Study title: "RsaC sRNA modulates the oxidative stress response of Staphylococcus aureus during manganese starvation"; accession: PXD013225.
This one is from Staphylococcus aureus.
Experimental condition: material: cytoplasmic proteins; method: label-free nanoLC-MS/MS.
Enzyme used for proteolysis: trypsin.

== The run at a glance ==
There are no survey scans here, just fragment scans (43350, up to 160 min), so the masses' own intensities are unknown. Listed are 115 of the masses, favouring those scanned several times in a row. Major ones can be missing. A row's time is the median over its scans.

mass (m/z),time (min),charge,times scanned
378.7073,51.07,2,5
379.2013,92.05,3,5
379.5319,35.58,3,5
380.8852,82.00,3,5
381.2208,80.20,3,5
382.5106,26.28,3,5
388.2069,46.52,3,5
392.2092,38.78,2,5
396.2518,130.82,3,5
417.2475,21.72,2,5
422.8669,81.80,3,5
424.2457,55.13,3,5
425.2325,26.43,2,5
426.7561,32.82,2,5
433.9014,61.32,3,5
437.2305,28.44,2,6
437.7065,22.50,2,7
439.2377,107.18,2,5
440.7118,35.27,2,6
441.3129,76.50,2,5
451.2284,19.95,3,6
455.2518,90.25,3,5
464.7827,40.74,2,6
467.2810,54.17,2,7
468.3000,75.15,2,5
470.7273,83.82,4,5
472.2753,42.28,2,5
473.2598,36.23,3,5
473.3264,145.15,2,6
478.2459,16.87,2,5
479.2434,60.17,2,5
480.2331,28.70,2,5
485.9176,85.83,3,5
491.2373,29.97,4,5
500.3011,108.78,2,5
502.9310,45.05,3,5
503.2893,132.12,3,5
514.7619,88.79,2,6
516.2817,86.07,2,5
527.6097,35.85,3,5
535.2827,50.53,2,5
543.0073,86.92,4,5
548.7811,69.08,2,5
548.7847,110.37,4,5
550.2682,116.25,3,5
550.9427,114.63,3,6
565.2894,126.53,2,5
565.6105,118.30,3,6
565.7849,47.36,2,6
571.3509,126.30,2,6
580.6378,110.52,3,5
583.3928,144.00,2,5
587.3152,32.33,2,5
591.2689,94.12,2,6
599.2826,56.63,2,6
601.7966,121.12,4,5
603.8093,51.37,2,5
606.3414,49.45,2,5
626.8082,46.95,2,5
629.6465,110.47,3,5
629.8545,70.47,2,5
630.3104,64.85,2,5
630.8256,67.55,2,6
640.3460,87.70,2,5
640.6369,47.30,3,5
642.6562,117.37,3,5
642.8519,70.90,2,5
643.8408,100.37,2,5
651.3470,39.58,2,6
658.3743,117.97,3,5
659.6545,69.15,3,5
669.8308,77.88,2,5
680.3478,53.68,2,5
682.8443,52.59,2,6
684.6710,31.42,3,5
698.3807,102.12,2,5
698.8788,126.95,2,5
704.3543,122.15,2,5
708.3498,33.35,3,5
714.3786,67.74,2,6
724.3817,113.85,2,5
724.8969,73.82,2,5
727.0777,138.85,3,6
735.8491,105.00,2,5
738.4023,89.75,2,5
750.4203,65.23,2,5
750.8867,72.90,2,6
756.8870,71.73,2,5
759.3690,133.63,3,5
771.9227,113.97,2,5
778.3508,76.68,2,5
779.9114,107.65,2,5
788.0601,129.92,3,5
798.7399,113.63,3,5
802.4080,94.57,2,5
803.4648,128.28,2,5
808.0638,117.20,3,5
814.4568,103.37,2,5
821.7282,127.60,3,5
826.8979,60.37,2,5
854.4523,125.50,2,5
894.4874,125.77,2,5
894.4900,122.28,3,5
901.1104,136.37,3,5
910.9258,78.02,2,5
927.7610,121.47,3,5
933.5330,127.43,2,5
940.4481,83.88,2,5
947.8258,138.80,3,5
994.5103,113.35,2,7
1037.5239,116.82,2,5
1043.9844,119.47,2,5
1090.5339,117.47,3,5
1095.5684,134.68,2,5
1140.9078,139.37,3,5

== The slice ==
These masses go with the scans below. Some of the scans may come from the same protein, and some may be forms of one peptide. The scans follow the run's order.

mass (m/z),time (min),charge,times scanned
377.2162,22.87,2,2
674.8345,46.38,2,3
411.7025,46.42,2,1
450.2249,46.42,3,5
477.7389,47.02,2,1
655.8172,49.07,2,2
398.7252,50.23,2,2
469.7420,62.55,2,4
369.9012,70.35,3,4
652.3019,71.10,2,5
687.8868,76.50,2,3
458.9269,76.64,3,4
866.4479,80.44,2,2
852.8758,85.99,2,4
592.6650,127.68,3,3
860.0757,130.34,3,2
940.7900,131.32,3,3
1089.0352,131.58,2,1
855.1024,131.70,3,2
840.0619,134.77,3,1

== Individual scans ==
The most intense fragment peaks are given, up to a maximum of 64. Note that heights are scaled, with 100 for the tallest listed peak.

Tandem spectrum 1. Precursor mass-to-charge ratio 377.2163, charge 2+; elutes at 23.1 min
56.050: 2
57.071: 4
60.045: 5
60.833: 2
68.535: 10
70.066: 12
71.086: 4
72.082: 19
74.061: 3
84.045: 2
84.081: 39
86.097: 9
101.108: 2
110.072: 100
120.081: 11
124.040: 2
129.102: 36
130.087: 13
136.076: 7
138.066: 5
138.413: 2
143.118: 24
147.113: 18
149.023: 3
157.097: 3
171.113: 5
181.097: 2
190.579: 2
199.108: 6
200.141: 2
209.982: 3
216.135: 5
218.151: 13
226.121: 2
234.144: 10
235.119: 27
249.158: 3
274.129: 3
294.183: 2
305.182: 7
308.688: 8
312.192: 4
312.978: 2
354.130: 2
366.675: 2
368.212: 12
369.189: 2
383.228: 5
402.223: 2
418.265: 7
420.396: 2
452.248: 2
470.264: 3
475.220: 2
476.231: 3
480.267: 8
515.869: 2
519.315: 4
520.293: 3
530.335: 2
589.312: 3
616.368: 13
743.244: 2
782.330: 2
Assignments:
ion	m/z
y1 +K	147.11
y2 +S	234.14
y3 +A	305.18
y4 +I	418.27
y5 +T	519.32
y6 +P	616.37
y6²⁺	308.69
b2 +HP	235.12
b5 +TIA	520.29
y1-H2O	129.10
y1-NH3	130.09
y2-H2O	216.14
b6-H2O	589.31
precursor-H2O²⁺	368.21
internal PT-CO	171.11
internal PT-H2O	181.10
internal PT	199.11
internal PTI-H2O	294.18
internal PTI	312.19
internal PTIA	383.23
internal PTIAS	470.26
imm S	60.05
imm P	70.07
imm T	74.06
imm K-NH3	84.08
imm L/I	86.10
imm K	101.11
imm H	110.07
ID: HPTIASK (confidence 99%)

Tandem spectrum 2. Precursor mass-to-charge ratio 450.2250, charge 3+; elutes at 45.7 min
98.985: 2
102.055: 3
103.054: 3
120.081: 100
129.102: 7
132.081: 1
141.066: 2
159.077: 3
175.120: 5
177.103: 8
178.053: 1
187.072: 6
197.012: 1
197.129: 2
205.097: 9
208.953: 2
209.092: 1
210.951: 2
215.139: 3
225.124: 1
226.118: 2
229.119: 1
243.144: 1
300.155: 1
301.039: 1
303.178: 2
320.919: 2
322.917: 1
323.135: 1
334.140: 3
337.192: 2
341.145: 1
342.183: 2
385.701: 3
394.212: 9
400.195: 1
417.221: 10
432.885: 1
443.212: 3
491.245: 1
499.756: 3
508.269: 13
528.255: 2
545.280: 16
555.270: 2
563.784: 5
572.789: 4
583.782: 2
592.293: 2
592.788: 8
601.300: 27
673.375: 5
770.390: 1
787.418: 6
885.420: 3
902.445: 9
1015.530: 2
Assignments:
ion	m/z
y1 +R	175.12
y2 +Q	303.18
y3 +N	417.22
y4 +Q	545.28
y5 +K	673.38
y5²⁺	337.19
y6 +N	787.42
y6²⁺	394.21
y7 +D	902.45
y8 +L	1015.53
y8²⁺	508.27
y9²⁺ +E	572.79
y10²⁺ +G	601.30
b2 +FG	205.10
b3 +E	334.14
y3-NH3	400.20
y4-NH3	528.26
y6-NH3	770.39
y6-NH3²⁺	385.70
y7-NH3	885.42
y7-NH3²⁺	443.21
y8-NH3²⁺	499.76
y9-H2O²⁺	563.78
y10-H2O²⁺	592.29
y10-NH3²⁺	592.79
a2	177.10
internal GE-CO	159.08
internal GE	187.07
internal LD	229.12
internal NK	243.14
internal GEL	300.16
imm E	102.06
imm F	120.08
ID: FGELDNKQNQR (confidence 99%)

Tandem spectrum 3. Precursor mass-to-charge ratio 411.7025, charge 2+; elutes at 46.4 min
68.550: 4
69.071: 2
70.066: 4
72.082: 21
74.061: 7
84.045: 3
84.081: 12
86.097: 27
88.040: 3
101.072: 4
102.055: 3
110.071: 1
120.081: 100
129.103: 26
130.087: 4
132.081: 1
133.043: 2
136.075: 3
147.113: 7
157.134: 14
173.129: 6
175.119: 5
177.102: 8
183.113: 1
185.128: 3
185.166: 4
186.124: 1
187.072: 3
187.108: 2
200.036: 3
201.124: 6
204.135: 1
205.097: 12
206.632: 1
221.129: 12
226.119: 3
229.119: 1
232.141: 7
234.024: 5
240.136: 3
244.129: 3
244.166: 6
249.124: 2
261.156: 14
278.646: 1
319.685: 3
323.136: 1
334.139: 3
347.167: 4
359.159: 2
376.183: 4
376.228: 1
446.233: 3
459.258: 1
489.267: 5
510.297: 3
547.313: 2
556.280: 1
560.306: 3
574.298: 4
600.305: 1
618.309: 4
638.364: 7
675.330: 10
Relative to scan 2, this peptide measures about 526.26 Da lighter. The peaks in common include scan 2's b2 and b3. Moved by the same mass: scan 2's y5 to 147.11 (y1 here), y6 to 261.16 (y2 here), y7 to 376.18 (y3 here), y8 to 489.27 (y4 here).
Assignments:
ion	m/z
y1 +K	147.11
y2 +N	261.16
y3 +D	376.18
y4 +L	489.27
y5 +E	618.31
y6 +G	675.33
b2 +FG	205.10
b3 +E	334.14
y1-H2O	129.10
y1-NH3	130.09
y2-NH3	244.13
y3-NH3	359.16
y5-H2O	600.31
a2	177.10
internal GE	187.07
internal LD-CO	201.12
internal LD	229.12
imm E-H2O	84.05
imm K-NH3	84.08
imm L/I	86.10
imm D	88.04
imm E	102.06
imm F	120.08
ID: FGELDNK (confidence 99%)

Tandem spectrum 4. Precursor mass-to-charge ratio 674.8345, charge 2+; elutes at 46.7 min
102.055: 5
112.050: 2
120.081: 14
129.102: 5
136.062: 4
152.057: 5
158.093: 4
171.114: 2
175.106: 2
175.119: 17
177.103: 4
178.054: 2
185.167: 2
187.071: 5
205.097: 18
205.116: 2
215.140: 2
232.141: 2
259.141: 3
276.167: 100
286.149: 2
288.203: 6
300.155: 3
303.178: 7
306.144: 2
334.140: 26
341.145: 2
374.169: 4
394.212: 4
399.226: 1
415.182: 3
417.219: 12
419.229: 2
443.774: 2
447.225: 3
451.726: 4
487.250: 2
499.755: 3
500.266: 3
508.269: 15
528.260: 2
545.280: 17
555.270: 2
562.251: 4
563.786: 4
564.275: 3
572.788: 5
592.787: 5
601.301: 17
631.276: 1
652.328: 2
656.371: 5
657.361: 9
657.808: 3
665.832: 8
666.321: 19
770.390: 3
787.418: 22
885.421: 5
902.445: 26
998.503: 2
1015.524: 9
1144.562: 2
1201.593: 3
The same neutral mass as scan 2, in a different charge state. The peaks in common include that scan's y4, y6, y6²⁺, y7, y8, y8²⁺, y9²⁺ and y10²⁺.
Assignments:
ion	m/z
y1 +R	175.12
y2 +Q	303.18
y3 +N	417.22
y4 +Q	545.28
y6 +NK	787.42
y6²⁺	394.21
y7 +D	902.45
y7²⁺	451.73
y8 +L	1015.52
y8²⁺	508.27
y9 +E	1144.56
y9²⁺	572.79
y10 +G	1201.59
y10²⁺	601.30
b2 +FG	205.10
b3 +E	334.14
b4 +L	447.23
b5 +D	562.25
y1-NH3	158.09
y2-NH3	286.15
y6-NH3	770.39
y7-NH3	885.42
y8-NH3	998.50
y8-NH3²⁺	499.76
y9-H2O²⁺	563.79
y9-NH3²⁺	564.28
y10-NH3²⁺	592.79
a2	177.10
a3	306.14
a4	419.23
precursor-H2O²⁺	665.83
precursor-NH3²⁺	666.32
internal GE	187.07
internal GEL	300.16
internal GELD	415.18
imm E	102.06
imm F	120.08
ID: FGELDNKQNQR (confidence 99%)

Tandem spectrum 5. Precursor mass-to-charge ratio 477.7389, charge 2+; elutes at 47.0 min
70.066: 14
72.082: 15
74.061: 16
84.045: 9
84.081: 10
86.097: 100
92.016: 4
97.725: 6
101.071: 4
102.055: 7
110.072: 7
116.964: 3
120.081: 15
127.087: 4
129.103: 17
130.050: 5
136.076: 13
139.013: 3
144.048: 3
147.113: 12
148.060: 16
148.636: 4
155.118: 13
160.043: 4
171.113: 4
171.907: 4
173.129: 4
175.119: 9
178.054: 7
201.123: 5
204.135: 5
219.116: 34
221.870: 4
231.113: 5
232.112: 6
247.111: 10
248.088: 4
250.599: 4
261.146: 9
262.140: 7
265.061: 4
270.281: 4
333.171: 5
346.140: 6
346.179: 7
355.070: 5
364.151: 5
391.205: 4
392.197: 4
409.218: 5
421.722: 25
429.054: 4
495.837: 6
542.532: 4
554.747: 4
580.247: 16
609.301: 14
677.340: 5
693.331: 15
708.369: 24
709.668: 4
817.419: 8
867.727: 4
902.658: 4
Assignments:
ion	m/z
y1 +R	175.12
y3 +AY	409.22
y5 +AE	609.30
y6 +V	708.37
b2 +M[+15.9949]V	247.11
b3 +V	346.18
y3-NH3	392.20
a2	219.12
internal EAY-H2O	346.14
internal EAY	364.15
imm V	72.08
imm E-H2O	84.05
imm E	102.06
imm Y	136.08
ID: M[+15.9949]VVAEAYR (confidence 95%)

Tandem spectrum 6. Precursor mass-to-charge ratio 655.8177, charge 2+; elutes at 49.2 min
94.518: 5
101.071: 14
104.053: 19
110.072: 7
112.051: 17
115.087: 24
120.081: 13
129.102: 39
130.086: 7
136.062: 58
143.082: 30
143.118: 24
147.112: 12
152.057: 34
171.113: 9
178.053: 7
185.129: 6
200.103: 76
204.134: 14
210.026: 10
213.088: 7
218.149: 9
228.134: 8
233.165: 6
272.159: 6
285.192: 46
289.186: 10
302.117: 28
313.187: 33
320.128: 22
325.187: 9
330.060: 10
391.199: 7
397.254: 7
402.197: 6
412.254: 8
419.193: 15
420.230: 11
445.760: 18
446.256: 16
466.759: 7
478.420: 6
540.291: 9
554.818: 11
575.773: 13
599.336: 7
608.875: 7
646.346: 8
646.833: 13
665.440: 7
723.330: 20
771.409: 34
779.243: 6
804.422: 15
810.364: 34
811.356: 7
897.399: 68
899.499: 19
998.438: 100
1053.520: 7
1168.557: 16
Assignments:
ion	m/z
y1 +K	147.11
y2 +A	218.15
y3 +A	289.19
y4 +M	420.23
y7 +SSE	723.33
y8 +S	810.36
y9 +S	897.40
y10 +T	998.44
y12 +GL	1168.56
b2 +AA	143.08
b3 +G	200.10
b4 +L	313.19
y1-H2O	129.10
y1-NH3	130.09
y3-NH3	272.16
y12-H2O²⁺	575.77
a2	115.09
a4	285.19
internal GL-CO	143.12
internal GL	171.11
imm M	104.05
ID: AAGLTSSSSEMAAK (confidence 99%)

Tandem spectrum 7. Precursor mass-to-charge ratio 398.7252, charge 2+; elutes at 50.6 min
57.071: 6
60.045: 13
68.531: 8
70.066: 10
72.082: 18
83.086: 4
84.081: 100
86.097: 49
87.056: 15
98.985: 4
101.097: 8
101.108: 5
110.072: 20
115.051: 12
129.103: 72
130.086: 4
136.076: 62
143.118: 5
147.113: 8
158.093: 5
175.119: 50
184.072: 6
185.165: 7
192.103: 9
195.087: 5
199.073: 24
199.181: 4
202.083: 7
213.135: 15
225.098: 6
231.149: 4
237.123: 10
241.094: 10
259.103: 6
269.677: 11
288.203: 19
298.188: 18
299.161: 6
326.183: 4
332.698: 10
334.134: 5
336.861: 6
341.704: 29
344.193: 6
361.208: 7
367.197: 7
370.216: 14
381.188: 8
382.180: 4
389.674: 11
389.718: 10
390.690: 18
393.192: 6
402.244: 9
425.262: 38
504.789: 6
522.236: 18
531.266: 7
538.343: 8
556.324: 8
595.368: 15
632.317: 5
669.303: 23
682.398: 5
Assignments:
ion	m/z
y1 +R	175.12
y2 +L	288.20
y3 +H	425.26
y4 +L	538.34
y4²⁺	269.68
y5 +G	595.37
y5²⁺	298.19
y6 +S	682.40
y6²⁺	341.70
y7²⁺ +G	370.22
b2 +GG	115.05
b3 +S	202.08
b4 +G	259.10
y1-NH3	158.09
y6-H2O²⁺	332.70
y7-H2O²⁺	361.21
b3-H2O	184.07
b4-H2O	241.09
a2	87.06
precursor-H2O²⁺	389.72
imm S	60.05
imm L/I	86.10
imm H	110.07
ID: GGSGLHLR (confidence 99%)

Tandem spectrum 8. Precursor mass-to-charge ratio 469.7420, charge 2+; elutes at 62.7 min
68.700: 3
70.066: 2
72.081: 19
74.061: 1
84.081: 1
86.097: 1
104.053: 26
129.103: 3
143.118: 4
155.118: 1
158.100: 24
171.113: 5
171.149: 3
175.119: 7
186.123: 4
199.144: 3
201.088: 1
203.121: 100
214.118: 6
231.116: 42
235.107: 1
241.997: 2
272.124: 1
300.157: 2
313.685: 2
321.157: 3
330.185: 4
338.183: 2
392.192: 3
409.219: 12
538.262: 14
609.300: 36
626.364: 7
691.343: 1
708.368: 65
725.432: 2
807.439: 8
Relative to scan 5, this peptide measures about 15.99 Da lighter. Shared peaks include that scan's y1, y3, y5 and y6. Moved by the same mass: that scan's b2 to 231.12, b3 to 330.19.
Assignments:
ion	m/z
y1 +R	175.12
y2 +Y	338.18
y3 +A	409.22
y4 +E	538.26
y5 +A	609.30
y6 +V	708.37
y7 +V	807.44
b2 +MV	231.12
b3 +V	330.19
y2-NH3	321.16
y3-NH3	392.19
y6-NH3	691.34
a2	203.12
internal VA-CO	143.12
internal VA	171.11
internal VV-CO	171.15
internal VV	199.14
internal AE	201.09
internal AY	235.11
internal AEA	272.12
internal VAE	300.16
imm V	72.08
imm M	104.05
ID: MVVAEAYR (confidence 99%)

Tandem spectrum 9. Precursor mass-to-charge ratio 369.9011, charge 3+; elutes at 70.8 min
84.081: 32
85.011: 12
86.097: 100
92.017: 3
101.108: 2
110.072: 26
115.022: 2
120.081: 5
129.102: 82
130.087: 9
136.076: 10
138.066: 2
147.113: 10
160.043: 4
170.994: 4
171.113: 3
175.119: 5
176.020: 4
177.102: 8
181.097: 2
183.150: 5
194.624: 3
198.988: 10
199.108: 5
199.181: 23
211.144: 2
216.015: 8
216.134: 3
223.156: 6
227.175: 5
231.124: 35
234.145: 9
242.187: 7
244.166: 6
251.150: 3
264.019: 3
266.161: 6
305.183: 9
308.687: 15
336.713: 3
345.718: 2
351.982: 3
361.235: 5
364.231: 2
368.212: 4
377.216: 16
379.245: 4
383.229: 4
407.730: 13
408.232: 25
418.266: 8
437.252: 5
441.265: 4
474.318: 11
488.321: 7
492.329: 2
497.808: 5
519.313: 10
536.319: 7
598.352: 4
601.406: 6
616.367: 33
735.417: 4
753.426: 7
Relative to scan 1, the neutral mass is about 354.26 Da heavier. Shared peaks include that scan's y1, y2, y3, y4, y5, y6 and y6²⁺.
Assignments:
ion	m/z
y1 +K	147.11
y2 +S	234.15
y3 +A	305.18
y4 +I	418.27
y5 +T	519.31
y6 +P	616.37
y6²⁺	308.69
y7 +H	753.43
y7²⁺	377.22
y8²⁺ +K	441.27
y9²⁺ +L	497.81
b2 +LL	227.18
b4 +KH	492.33
b6²⁺ +PT	345.72
y1-H2O	129.10
y1-NH3	130.09
y2-H2O	216.13
y6-H2O	598.35
y7-H2O	735.42
y7-H2O²⁺	368.21
b4-H2O	474.32
b6-H2O²⁺	336.71
a2	199.18
internal PT-CO	171.11
internal PT-H2O	181.10
internal PT	199.11
internal LK	242.19
internal KH	266.16
internal LKH	379.25
internal PTIA	383.23
imm K-NH3	84.08
imm L/I	86.10
imm K	101.11
imm H	110.07
ID: LLKHPTIASK (confidence 99%)

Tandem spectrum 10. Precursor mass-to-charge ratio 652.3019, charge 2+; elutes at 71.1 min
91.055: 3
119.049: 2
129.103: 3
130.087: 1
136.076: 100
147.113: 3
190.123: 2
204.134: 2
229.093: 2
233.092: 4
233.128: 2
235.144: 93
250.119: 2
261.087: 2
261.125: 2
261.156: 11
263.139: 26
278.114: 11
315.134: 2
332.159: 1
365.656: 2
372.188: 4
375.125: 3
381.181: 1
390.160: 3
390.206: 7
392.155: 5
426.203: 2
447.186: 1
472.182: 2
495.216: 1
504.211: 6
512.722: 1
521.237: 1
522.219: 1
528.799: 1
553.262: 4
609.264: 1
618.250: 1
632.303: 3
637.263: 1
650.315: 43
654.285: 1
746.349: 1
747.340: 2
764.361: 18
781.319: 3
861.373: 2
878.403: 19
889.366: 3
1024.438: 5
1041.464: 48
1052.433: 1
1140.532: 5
Assignments:
ion	m/z
y1 +K	147.11
y2 +G	204.13
y3 +G	261.16
y5 +YE	553.26
y6 +P	650.32
y7 +N	764.36
y8 +N	878.40
y9 +Y	1041.46
y9²⁺	521.24
y10 +V	1140.53
b2 +YV	263.14
b3 +Y	426.20
b5 +NN	654.29
y1-H2O	129.10
y1-NH3	130.09
y4-H2O	372.19
y6-H2O	632.30
y7-H2O	746.35
y8-NH3	861.37
y9-NH3	1024.44
y9-NH3²⁺	512.72
b5-NH3	637.26
a2	235.14
internal NN	229.09
internal PY-CO	233.13
internal YN-CO	250.12
internal PY	261.13
internal YN	278.11
internal YNN	392.16
internal PYEG	447.19
internal NPYE	504.21
imm Y	136.08
ID: YVYNNPYEGGK (confidence 99%)

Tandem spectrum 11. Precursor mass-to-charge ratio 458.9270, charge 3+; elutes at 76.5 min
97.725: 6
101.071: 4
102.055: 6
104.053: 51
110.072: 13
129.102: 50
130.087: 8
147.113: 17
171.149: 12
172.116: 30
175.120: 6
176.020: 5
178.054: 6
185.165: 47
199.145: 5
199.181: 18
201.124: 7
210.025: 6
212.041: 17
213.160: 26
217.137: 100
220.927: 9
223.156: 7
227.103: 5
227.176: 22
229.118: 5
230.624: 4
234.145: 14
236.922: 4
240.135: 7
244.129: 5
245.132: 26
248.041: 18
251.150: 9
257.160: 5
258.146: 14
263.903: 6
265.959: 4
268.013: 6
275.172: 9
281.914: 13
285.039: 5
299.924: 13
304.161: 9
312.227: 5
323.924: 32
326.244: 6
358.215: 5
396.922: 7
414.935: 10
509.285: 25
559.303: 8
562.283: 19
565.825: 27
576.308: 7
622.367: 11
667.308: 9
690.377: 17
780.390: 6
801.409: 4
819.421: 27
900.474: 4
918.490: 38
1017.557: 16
Assignments:
ion	m/z
y1 +K	147.11
y2 +Q	275.17
y5 +GTE	562.28
y6 +K	690.38
y7 +E	819.42
y8 +V	918.49
y9 +V	1017.56
y9²⁺	509.29
y10²⁺ +L	565.83
y11²⁺ +L	622.37
b2 +ML	245.13
b3 +L	358.22
y1-H2O	129.10
y1-NH3	130.09
y2-H2O	257.16
y2-NH3	258.15
y4-H2O²⁺	244.13
y7-H2O	801.41
y8-H2O	900.47
a2	217.14
internal VV-CO	171.15
internal LV-CO	185.17
internal VV	199.15
internal LL-CO	199.18
internal VE-CO	201.12
internal LV	213.16
internal LL	227.18
internal VE	229.12
internal LVV	312.23
internal LLV	326.24
imm Q	101.07
imm E	102.06
imm M	104.05
ID: MLLVVEKGTEQK (confidence 99%)

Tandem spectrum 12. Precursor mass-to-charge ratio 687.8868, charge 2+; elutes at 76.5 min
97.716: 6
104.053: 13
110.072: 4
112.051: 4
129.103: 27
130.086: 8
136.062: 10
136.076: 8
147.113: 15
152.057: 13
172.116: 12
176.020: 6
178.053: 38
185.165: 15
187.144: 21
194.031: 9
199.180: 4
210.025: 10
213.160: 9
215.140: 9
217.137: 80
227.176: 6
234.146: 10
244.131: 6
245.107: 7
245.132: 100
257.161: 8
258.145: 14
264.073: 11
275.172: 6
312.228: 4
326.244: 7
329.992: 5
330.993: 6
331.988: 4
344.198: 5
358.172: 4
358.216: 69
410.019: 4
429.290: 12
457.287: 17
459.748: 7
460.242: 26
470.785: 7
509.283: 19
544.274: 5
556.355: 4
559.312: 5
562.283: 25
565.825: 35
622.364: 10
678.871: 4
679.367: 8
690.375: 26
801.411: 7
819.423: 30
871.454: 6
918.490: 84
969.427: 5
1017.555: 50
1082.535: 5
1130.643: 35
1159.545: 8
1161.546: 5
Same neutral mass as scan 11, at another charge and at about the same time. Shared peaks include that scan's y5, y6, y7, y8, y9, y9²⁺, y10²⁺ and y11²⁺.
Assignments:
ion	m/z
y1 +K	147.11
y2 +Q	275.17
y5 +GTE	562.28
y6 +K	690.38
y7 +E	819.42
y8 +V	918.49
y8²⁺	459.75
y9 +V	1017.56
y9²⁺	509.28
y10 +L	1130.64
y10²⁺	565.83
y11²⁺ +L	622.36
b2 +ML	245.13
b3 +L	358.22
b4 +V	457.29
b5 +V	556.36
y1-H2O	129.10
y1-NH3	130.09
y2-H2O	257.16
y2-NH3	258.15
y5-H2O	544.27
y7-H2O	801.41
a2	217.14
a4	429.29
internal LV-CO	185.17
internal LL-CO	199.18
internal LV	213.16
internal LL	227.18
internal LVV	312.23
internal LLV	326.24
imm M	104.05
ID: MLLVVEKGTEQK (confidence 99%)

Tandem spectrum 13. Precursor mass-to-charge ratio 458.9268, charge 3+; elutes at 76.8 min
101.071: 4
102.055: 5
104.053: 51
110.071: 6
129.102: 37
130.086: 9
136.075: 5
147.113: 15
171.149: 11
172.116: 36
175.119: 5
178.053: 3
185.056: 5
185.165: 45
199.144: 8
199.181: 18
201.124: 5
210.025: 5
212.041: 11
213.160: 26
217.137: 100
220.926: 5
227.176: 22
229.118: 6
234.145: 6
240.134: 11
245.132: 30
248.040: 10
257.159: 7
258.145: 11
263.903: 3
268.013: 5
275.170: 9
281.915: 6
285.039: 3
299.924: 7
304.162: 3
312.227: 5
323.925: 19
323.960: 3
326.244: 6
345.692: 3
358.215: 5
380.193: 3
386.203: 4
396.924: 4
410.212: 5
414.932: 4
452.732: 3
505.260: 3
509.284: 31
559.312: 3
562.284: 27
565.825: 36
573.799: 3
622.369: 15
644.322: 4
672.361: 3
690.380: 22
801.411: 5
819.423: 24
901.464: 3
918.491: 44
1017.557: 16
The same neutral mass as scan 12, in a different charge state and at about the same time. Shared peaks include scan 12's y5, y6, y7, y8, y9, y9²⁺, y10²⁺ and y11²⁺.
Assignments:
ion	m/z
y1 +K	147.11
y2 +Q	275.17
y4 +TE	505.26
y5 +G	562.28
y6 +K	690.38
y6²⁺	345.69
y7 +E	819.42
y7²⁺	410.21
y8 +V	918.49
y9 +V	1017.56
y9²⁺	509.28
y10²⁺ +L	565.83
y11²⁺ +L	622.37
b2 +ML	245.13
b3 +L	358.22
y1-H2O	129.10
y1-NH3	130.09
y2-H2O	257.16
y2-NH3	258.15
y3-H2O	386.20
y6-H2O	672.36
y7-H2O	801.41
y8-NH3	901.46
a2	217.14
internal VV-CO	171.15
internal LV-CO	185.17
internal VV	199.14
internal LL-CO	199.18
internal VE-CO	201.12
internal LV	213.16
internal LL	227.18
internal VE	229.12
internal LVV	312.23
internal LLV	326.24
imm Q	101.07
imm E	102.06
imm M	104.05
ID: MLLVVEKGTEQK (confidence 99%)

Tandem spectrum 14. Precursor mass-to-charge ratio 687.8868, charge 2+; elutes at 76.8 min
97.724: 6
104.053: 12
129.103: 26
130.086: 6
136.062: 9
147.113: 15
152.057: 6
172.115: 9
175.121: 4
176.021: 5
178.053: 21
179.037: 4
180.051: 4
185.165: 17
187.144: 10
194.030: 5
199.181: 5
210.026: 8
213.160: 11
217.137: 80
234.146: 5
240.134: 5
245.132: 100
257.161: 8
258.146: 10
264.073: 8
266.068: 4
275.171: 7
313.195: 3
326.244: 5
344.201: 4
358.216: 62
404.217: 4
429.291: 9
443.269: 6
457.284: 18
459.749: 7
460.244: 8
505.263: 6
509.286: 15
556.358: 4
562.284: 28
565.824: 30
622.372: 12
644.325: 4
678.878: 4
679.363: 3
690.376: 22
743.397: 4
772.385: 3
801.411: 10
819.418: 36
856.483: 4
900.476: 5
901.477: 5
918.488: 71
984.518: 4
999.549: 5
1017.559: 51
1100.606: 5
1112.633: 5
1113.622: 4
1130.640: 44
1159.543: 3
The same precursor as scan 12 and at about the same time. Recurring here: scan 12's y7, y8, y8²⁺, y9, y9²⁺, y10, y10²⁺ and y11²⁺.
Assignments:
ion	m/z
y1 +K	147.11
y2 +Q	275.17
y3 +E	404.22
y4 +T	505.26
y5 +G	562.28
y6 +K	690.38
y7 +E	819.42
y8 +V	918.49
y8²⁺	459.75
y9 +V	1017.56
y9²⁺	509.29
y10 +L	1130.64
y10²⁺	565.82
y11²⁺ +L	622.37
b2 +ML	245.13
b3 +L	358.22
b4 +V	457.28
b5 +V	556.36
b10	1100.61
y1-H2O	129.10
y1-NH3	130.09
y2-H2O	257.16
y2-NH3	258.15
y7-H2O	801.41
y8-H2O	900.48
y9-H2O	999.55
y10-H2O	1112.63
y10-NH3	1113.62
a2	217.14
a4	429.29
precursor-H2O²⁺	678.88
internal LV-CO	185.17
internal LV	213.16
internal LLV	326.24
imm M	104.05
y8-H2O iso1	901.48
ID: MLLVVEKGTEQK (confidence 99%)

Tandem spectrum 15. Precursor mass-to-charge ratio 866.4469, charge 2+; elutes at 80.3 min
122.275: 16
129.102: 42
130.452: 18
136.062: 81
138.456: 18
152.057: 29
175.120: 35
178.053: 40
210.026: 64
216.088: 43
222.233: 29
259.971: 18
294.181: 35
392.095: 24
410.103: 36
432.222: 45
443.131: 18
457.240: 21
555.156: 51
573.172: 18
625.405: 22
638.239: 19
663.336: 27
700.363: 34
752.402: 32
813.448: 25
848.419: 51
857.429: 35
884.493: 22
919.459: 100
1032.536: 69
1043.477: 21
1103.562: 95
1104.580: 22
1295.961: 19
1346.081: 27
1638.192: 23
Assignments:
ion	m/z
y1 +R	175.12
y4 +GEA	432.22
y8	848.42
y9 +A	919.46
y10 +I	1032.54
y11 +A	1103.56
y15²⁺	752.40
b7	700.36
b8 +I	813.45
b9 +A	884.49
precursor-H2O²⁺	857.43
ID: VEGTNKAIASTIDGEAR (confidence 90%)

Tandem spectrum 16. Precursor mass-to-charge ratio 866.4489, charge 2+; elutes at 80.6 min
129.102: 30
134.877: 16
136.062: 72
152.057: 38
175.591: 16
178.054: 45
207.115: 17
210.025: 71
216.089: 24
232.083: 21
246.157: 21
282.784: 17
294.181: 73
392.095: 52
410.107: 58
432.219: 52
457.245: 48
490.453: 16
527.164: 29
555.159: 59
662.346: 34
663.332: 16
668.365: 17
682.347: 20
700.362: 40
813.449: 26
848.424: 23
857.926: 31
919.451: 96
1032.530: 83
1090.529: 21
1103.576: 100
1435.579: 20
Same precursor as scan 15 and at about the same time. The peaks in common include scan 15's b7, b8, y4, y8, y9, y10 and y11.
Assignments:
ion	m/z
y2 +AR	246.16
y4 +GE	432.22
y8	848.42
y9 +A	919.45
y10 +I	1032.53
y11 +A	1103.58
b7	700.36
b8 +I	813.45
b7-H2O	682.35
precursor-NH3²⁺	857.93
ID: VEGTNKAIASTIDGEAR (confidence 90%)

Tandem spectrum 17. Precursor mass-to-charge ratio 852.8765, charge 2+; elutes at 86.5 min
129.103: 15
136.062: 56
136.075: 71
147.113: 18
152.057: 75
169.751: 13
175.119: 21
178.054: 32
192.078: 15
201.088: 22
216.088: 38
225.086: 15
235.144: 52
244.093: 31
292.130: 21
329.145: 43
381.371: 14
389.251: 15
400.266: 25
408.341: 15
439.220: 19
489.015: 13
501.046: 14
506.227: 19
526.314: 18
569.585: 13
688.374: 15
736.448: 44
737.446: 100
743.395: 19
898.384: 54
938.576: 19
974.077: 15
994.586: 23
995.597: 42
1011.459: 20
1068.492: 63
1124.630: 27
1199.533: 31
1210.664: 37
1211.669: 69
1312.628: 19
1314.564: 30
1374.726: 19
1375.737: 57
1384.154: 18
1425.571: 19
Assignments:
ion	m/z
y1 +K	147.11
y3 +YE	439.22
y7	898.38
y8 +L	1011.46
y9 +G	1068.49
y10 +M	1199.53
y11 +D	1314.56
b4	506.23
y1-H2O	129.10
a2	235.14
imm Y	136.08
ID: VYQDMGLSDQEYEK (confidence 99%)

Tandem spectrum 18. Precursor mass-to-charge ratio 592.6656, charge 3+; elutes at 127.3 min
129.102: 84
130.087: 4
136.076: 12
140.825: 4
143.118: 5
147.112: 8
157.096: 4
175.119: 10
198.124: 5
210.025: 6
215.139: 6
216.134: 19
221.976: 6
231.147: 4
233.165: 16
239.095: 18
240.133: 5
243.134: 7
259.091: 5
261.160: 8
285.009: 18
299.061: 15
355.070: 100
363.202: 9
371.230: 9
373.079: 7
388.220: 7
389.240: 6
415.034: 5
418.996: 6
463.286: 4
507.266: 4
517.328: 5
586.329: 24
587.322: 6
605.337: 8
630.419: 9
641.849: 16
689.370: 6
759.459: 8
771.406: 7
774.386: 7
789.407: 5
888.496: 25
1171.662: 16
Assignments:
ion	m/z
y1 +K	147.11
y3 +LE	389.24
y4 +K	517.33
y5 +I	630.42
y6 +E	759.46
y10	1171.66
y10²⁺	586.33
b2 +SK	216.13
b3 +F	363.20
b5 +IE	605.34
b7 +PS	789.41
b8 +V	888.50
y1-H2O	129.10
y1-NH3	130.09
y3-H2O	371.23
y11-H2O²⁺	641.85
b2-H2O	198.12
b5-H2O	587.32
b7-H2O	771.41
ID: SKFIEPSVEEIKLEK (confidence 99%)

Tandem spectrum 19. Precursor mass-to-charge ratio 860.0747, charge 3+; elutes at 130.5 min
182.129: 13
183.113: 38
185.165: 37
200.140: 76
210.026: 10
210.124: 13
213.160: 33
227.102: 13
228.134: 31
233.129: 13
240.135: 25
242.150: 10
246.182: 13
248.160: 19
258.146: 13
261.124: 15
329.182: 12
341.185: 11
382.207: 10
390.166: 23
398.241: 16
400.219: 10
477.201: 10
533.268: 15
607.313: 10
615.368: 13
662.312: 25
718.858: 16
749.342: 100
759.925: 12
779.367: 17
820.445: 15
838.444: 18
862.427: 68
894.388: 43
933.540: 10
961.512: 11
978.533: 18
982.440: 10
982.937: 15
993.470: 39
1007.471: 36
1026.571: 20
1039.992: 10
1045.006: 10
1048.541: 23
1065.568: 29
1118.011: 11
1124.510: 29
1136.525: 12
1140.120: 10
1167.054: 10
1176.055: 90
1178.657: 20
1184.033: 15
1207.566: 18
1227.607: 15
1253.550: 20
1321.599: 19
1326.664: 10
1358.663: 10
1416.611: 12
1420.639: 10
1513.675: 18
Assignments:
ion	m/z
y4	533.27
y5 +E	662.31
y6 +S	749.34
y7 +L	862.43
y8 +M	993.47
y9 +M	1124.51
y10 +E	1253.55
y11 +Y	1416.61
y12 +P	1513.68
y20²⁺	1176.06
b2 +QV	228.13
b9	978.53
b10 +S	1065.57
y20-H2O²⁺	1167.05
b2-H2O	210.12
b9-NH3	961.51
b10-NH3	1048.54
b13-H2O²⁺	718.86
a2	200.14
internal EP	227.10
internal PY-CO	233.13
internal GIS-H2O	240.14
internal GIS	258.15
internal PY	261.12
internal PYE	390.17
internal SPYE	477.20
ID: QVPTREPGISPYEMMLSETQER (confidence 90%)

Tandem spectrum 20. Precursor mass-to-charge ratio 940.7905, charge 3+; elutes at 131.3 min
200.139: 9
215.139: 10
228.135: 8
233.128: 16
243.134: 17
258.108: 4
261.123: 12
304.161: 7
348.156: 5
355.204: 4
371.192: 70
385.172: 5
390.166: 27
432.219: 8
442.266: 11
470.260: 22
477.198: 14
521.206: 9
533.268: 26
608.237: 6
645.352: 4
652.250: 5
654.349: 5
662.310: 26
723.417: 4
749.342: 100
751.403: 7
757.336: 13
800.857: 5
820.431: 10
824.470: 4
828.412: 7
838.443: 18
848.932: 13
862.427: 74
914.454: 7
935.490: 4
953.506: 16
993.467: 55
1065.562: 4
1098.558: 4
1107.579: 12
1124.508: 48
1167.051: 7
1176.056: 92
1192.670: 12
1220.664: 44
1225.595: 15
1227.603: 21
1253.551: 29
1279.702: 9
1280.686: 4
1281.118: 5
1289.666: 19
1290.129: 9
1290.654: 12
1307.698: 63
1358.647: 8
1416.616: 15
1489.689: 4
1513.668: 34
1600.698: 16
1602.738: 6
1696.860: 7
Relative to scan 19, the neutral mass is about 242.15 Da heavier. Shared peaks include scan 19's y6, y7, y8, y9, y10, y11, y12 and y20²⁺. Shifted by that mass: that scan's b9 to 1220.66 (b11 here), b10 to 1307.70 (b12 here).
Assignments:
ion	m/z
y2 +ER	304.16
y3 +Q	432.22
y4 +T	533.27
y5 +E	662.31
y6 +S	749.34
y7 +L	862.43
y8 +M	993.47
y9 +M	1124.51
y10 +E	1253.55
y11 +Y	1416.62
y12 +P	1513.67
y12²⁺	757.34
y13 +S	1600.70
y13²⁺	800.86
y20²⁺	1176.06
y21²⁺ +V	1225.60
b2 +LE	243.13
b3 +Q	371.19
b4 +V	470.26
b7 +PTR	824.47
b8 +E	953.51
b10 +PG	1107.58
b11 +I	1220.66
b12 +S	1307.70
b12²⁺	654.35
b15 +PYE	1696.86
b15²⁺	848.93
b16²⁺ +M	914.45
y20-H2O²⁺	1167.05
b8-H2O	935.49
b12-H2O²⁺	645.35
a2	215.14
a4	442.27
a11	1192.67
a12	1279.70
internal QV-CO	200.14
internal QV	228.14
internal PY-CO	233.13
internal EQ	258.11
internal PY	261.12
internal SPY	348.16
internal PYE	390.17
internal SPYE	477.20
internal PYEM	521.21
internal PYEMM	652.25
ID: LEQVPTREPGISPYEMMLSETQER (confidence 99%)

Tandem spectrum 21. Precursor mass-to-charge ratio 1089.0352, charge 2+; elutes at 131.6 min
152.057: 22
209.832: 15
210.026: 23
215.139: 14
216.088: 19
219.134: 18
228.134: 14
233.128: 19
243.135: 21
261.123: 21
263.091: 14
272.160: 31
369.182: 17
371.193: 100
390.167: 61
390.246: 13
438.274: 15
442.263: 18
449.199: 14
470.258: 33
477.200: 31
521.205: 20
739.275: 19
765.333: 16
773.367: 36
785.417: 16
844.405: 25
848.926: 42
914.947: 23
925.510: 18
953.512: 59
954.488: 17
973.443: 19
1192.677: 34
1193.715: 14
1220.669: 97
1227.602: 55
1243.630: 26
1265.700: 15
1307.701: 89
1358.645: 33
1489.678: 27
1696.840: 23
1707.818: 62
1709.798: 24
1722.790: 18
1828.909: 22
Compared with scan 20, this peptide measures about 643.29 Da lighter. Shared peaks include that scan's b2, b3, b4, b8, b11, b12, b15 and b15²⁺. Shifted by that mass: scan 20's y7 to 219.13 (y2 here).
Assignments:
ion	m/z
y2 +LS	219.13
y15	1707.82
b2 +LE	243.14
b3 +Q	371.19
b4 +V	470.26
b8	953.51
b11 +PGI	1220.67
b12 +S	1307.70
b15 +PYE	1696.84
b15²⁺	848.93
a2	215.14
a8	925.51
a11	1192.68
internal QV	228.13
internal PY-CO	233.13
internal PY	261.12
internal MM	263.09
internal PYE	390.17
internal SPYE	477.20
internal PYEM	521.21
internal PYEMML	765.33
ID: LEQVPTREPGISPYEMMLS (confidence 90%)

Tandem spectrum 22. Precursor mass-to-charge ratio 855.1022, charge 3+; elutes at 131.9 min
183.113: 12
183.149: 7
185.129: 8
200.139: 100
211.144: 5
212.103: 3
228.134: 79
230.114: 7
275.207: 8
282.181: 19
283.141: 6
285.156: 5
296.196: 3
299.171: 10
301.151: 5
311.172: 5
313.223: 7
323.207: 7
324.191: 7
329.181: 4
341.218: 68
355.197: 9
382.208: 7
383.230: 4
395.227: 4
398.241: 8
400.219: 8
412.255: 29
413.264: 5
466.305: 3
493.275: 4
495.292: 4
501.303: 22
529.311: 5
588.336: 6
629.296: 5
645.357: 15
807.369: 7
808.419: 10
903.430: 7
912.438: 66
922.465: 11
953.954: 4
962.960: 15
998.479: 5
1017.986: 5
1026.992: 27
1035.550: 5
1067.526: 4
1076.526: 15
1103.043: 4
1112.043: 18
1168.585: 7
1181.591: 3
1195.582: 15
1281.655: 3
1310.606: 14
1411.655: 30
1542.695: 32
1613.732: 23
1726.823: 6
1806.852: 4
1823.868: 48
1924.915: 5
Assignments:
ion	m/z
y2 +KK	275.21
y4 +PE	501.30
y5 +S	588.34
y6 +G	645.36
y7 +Y	808.42
y8 +N	922.47
y9 +L	1035.55
y10 +C[+57.0215]	1195.58
y11 +D	1310.61
y12 +T	1411.66
y13 +M	1542.70
y14 +A	1613.73
y14²⁺	807.37
y15 +L	1726.82
y16 +P	1823.87
y16²⁺	912.44
y17 +T	1924.92
y17²⁺	962.96
y18²⁺ +A	998.48
y19²⁺ +G	1026.99
y20²⁺ +V	1076.53
y21²⁺ +A	1112.04
y22²⁺ +I	1168.59
b2 +NL	228.13
b3 +I	341.22
b4 +A	412.26
y16-NH3	1806.85
y16-H2O²⁺	903.43
y17-H2O²⁺	953.95
y19-H2O²⁺	1017.99
y20-H2O²⁺	1067.53
y21-H2O²⁺	1103.04
b3-H2O	323.21
b3-NH3	324.19
b4-NH3	395.23
a2	200.14
a3	313.22
internal PL-CO	183.15
internal IA	185.13
internal PL	211.14
internal GAT-H2O	212.10
internal GAT	230.11
internal PLA	282.18
internal AVGA	299.17
internal VGAT	329.18
internal PEK	355.20
internal ATPL	383.23
internal PLAMTD	629.30
ID: NLIAVGATPLAMTDC[+57.0215]LNYGSPEKK (confidence 99%)

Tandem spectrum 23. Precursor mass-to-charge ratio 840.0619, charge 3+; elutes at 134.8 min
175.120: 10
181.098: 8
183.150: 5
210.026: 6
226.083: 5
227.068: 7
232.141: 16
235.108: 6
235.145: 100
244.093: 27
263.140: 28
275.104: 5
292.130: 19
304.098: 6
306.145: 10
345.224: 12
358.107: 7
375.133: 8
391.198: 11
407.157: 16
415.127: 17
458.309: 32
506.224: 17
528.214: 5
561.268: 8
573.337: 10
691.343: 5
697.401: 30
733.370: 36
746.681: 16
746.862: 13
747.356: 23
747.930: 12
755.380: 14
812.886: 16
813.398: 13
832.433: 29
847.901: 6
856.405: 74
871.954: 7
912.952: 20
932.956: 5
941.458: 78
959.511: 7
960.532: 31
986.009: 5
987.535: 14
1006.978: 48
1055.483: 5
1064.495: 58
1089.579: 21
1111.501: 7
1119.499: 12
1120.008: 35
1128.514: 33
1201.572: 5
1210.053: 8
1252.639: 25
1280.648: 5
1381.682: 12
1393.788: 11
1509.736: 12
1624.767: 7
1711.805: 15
Compared with scan 17, the neutral mass is about 813.43 Da heavier. Shared peaks include that scan's b4. Shifted by that mass: that scan's y1 to 960.53 (y8 here), y3 to 1252.64 (y10 here), y7 to 1711.81 (y14 here).
Assignments:
ion	m/z
y1 +R	175.12
y2 +G	232.14
y3 +L	345.22
y4 +I	458.31
y5 +D	573.34
y6 +C[+57.0215]	733.37
y7 +V	832.43
y8 +K	960.53
y9 +E	1089.58
y10 +Y	1252.64
y11 +E	1381.68
y11²⁺	691.34
y12 +Q	1509.74
y12²⁺	755.38
y13 +D	1624.77
y13²⁺	812.89
y14 +S	1711.81
y14²⁺	856.41
y15²⁺ +L	912.95
y16²⁺ +G	941.46
y17²⁺ +M	1006.98
y18²⁺ +D	1064.50
y19²⁺ +Q	1128.51
y20²⁺ +Y	1210.05
b2 +VY	263.14
b3 +Q	391.20
b4 +D	506.22
y12-NH3²⁺	746.86
y14-NH3²⁺	847.90
y18-H2O²⁺	1055.48
y19-NH3²⁺	1120.01
a2	235.15
internal QD	244.09
internal YQ	292.13
internal DMG	304.10
internal QDM	375.13
internal YQD	407.16
ID: VYQDMGLSDQEYEKVC[+57.0215]DILGR (confidence 99%)

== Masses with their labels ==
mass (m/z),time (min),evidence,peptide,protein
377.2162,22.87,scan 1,HPTIASK,purL
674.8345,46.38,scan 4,FGELDNKQNQR,purL
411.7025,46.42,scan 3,FGELDNK,purL
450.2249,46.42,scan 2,FGELDNKQNQR,purL
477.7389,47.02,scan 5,M[+15.9949]VVAEAYR,purL
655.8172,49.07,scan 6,AAGLTSSSSEMAAK,purL
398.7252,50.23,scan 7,GGSGLHLR,purL
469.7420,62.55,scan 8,MVVAEAYR,purL
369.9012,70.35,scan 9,LLKHPTIASK,purL
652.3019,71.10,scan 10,YVYNNPYEGGK,purL
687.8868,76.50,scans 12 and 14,MLLVVEKGTEQK,a variant or close relative of purL
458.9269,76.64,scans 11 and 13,MLLVVEKGTEQK,a variant or close relative of purL
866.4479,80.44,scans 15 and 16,VEGTNKAIASTIDGEAR,purL
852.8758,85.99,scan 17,VYQDMGLSDQEYEK,purL
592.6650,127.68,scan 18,SKFIEPSVEEIKLEK,purL
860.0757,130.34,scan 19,QVPTREPGISPYEMMLSETQER,purL
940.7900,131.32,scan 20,LEQVPTREPGISPYEMMLSETQER,purL
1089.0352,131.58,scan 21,LEQVPTREPGISPYEMMLS,purL
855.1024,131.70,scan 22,NLIAVGATPLAMTDC[+57.0215]LNYGSPEKK,purL
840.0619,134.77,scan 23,VYQDMGLSDQEYEKVC[+57.0215]DILGR,purL

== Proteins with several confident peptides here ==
- Scans 1, 2, 3, 4, 5, 6, 7, 8, 9, 10, 11, 12, 13, 14, 15, 16, 17, 18, 19, 20, 21, 22 and 23: 17 peptides of Phosphoribosylformylglycinamidine synthase subunit PurL (purL, P65900) or of its close relatives.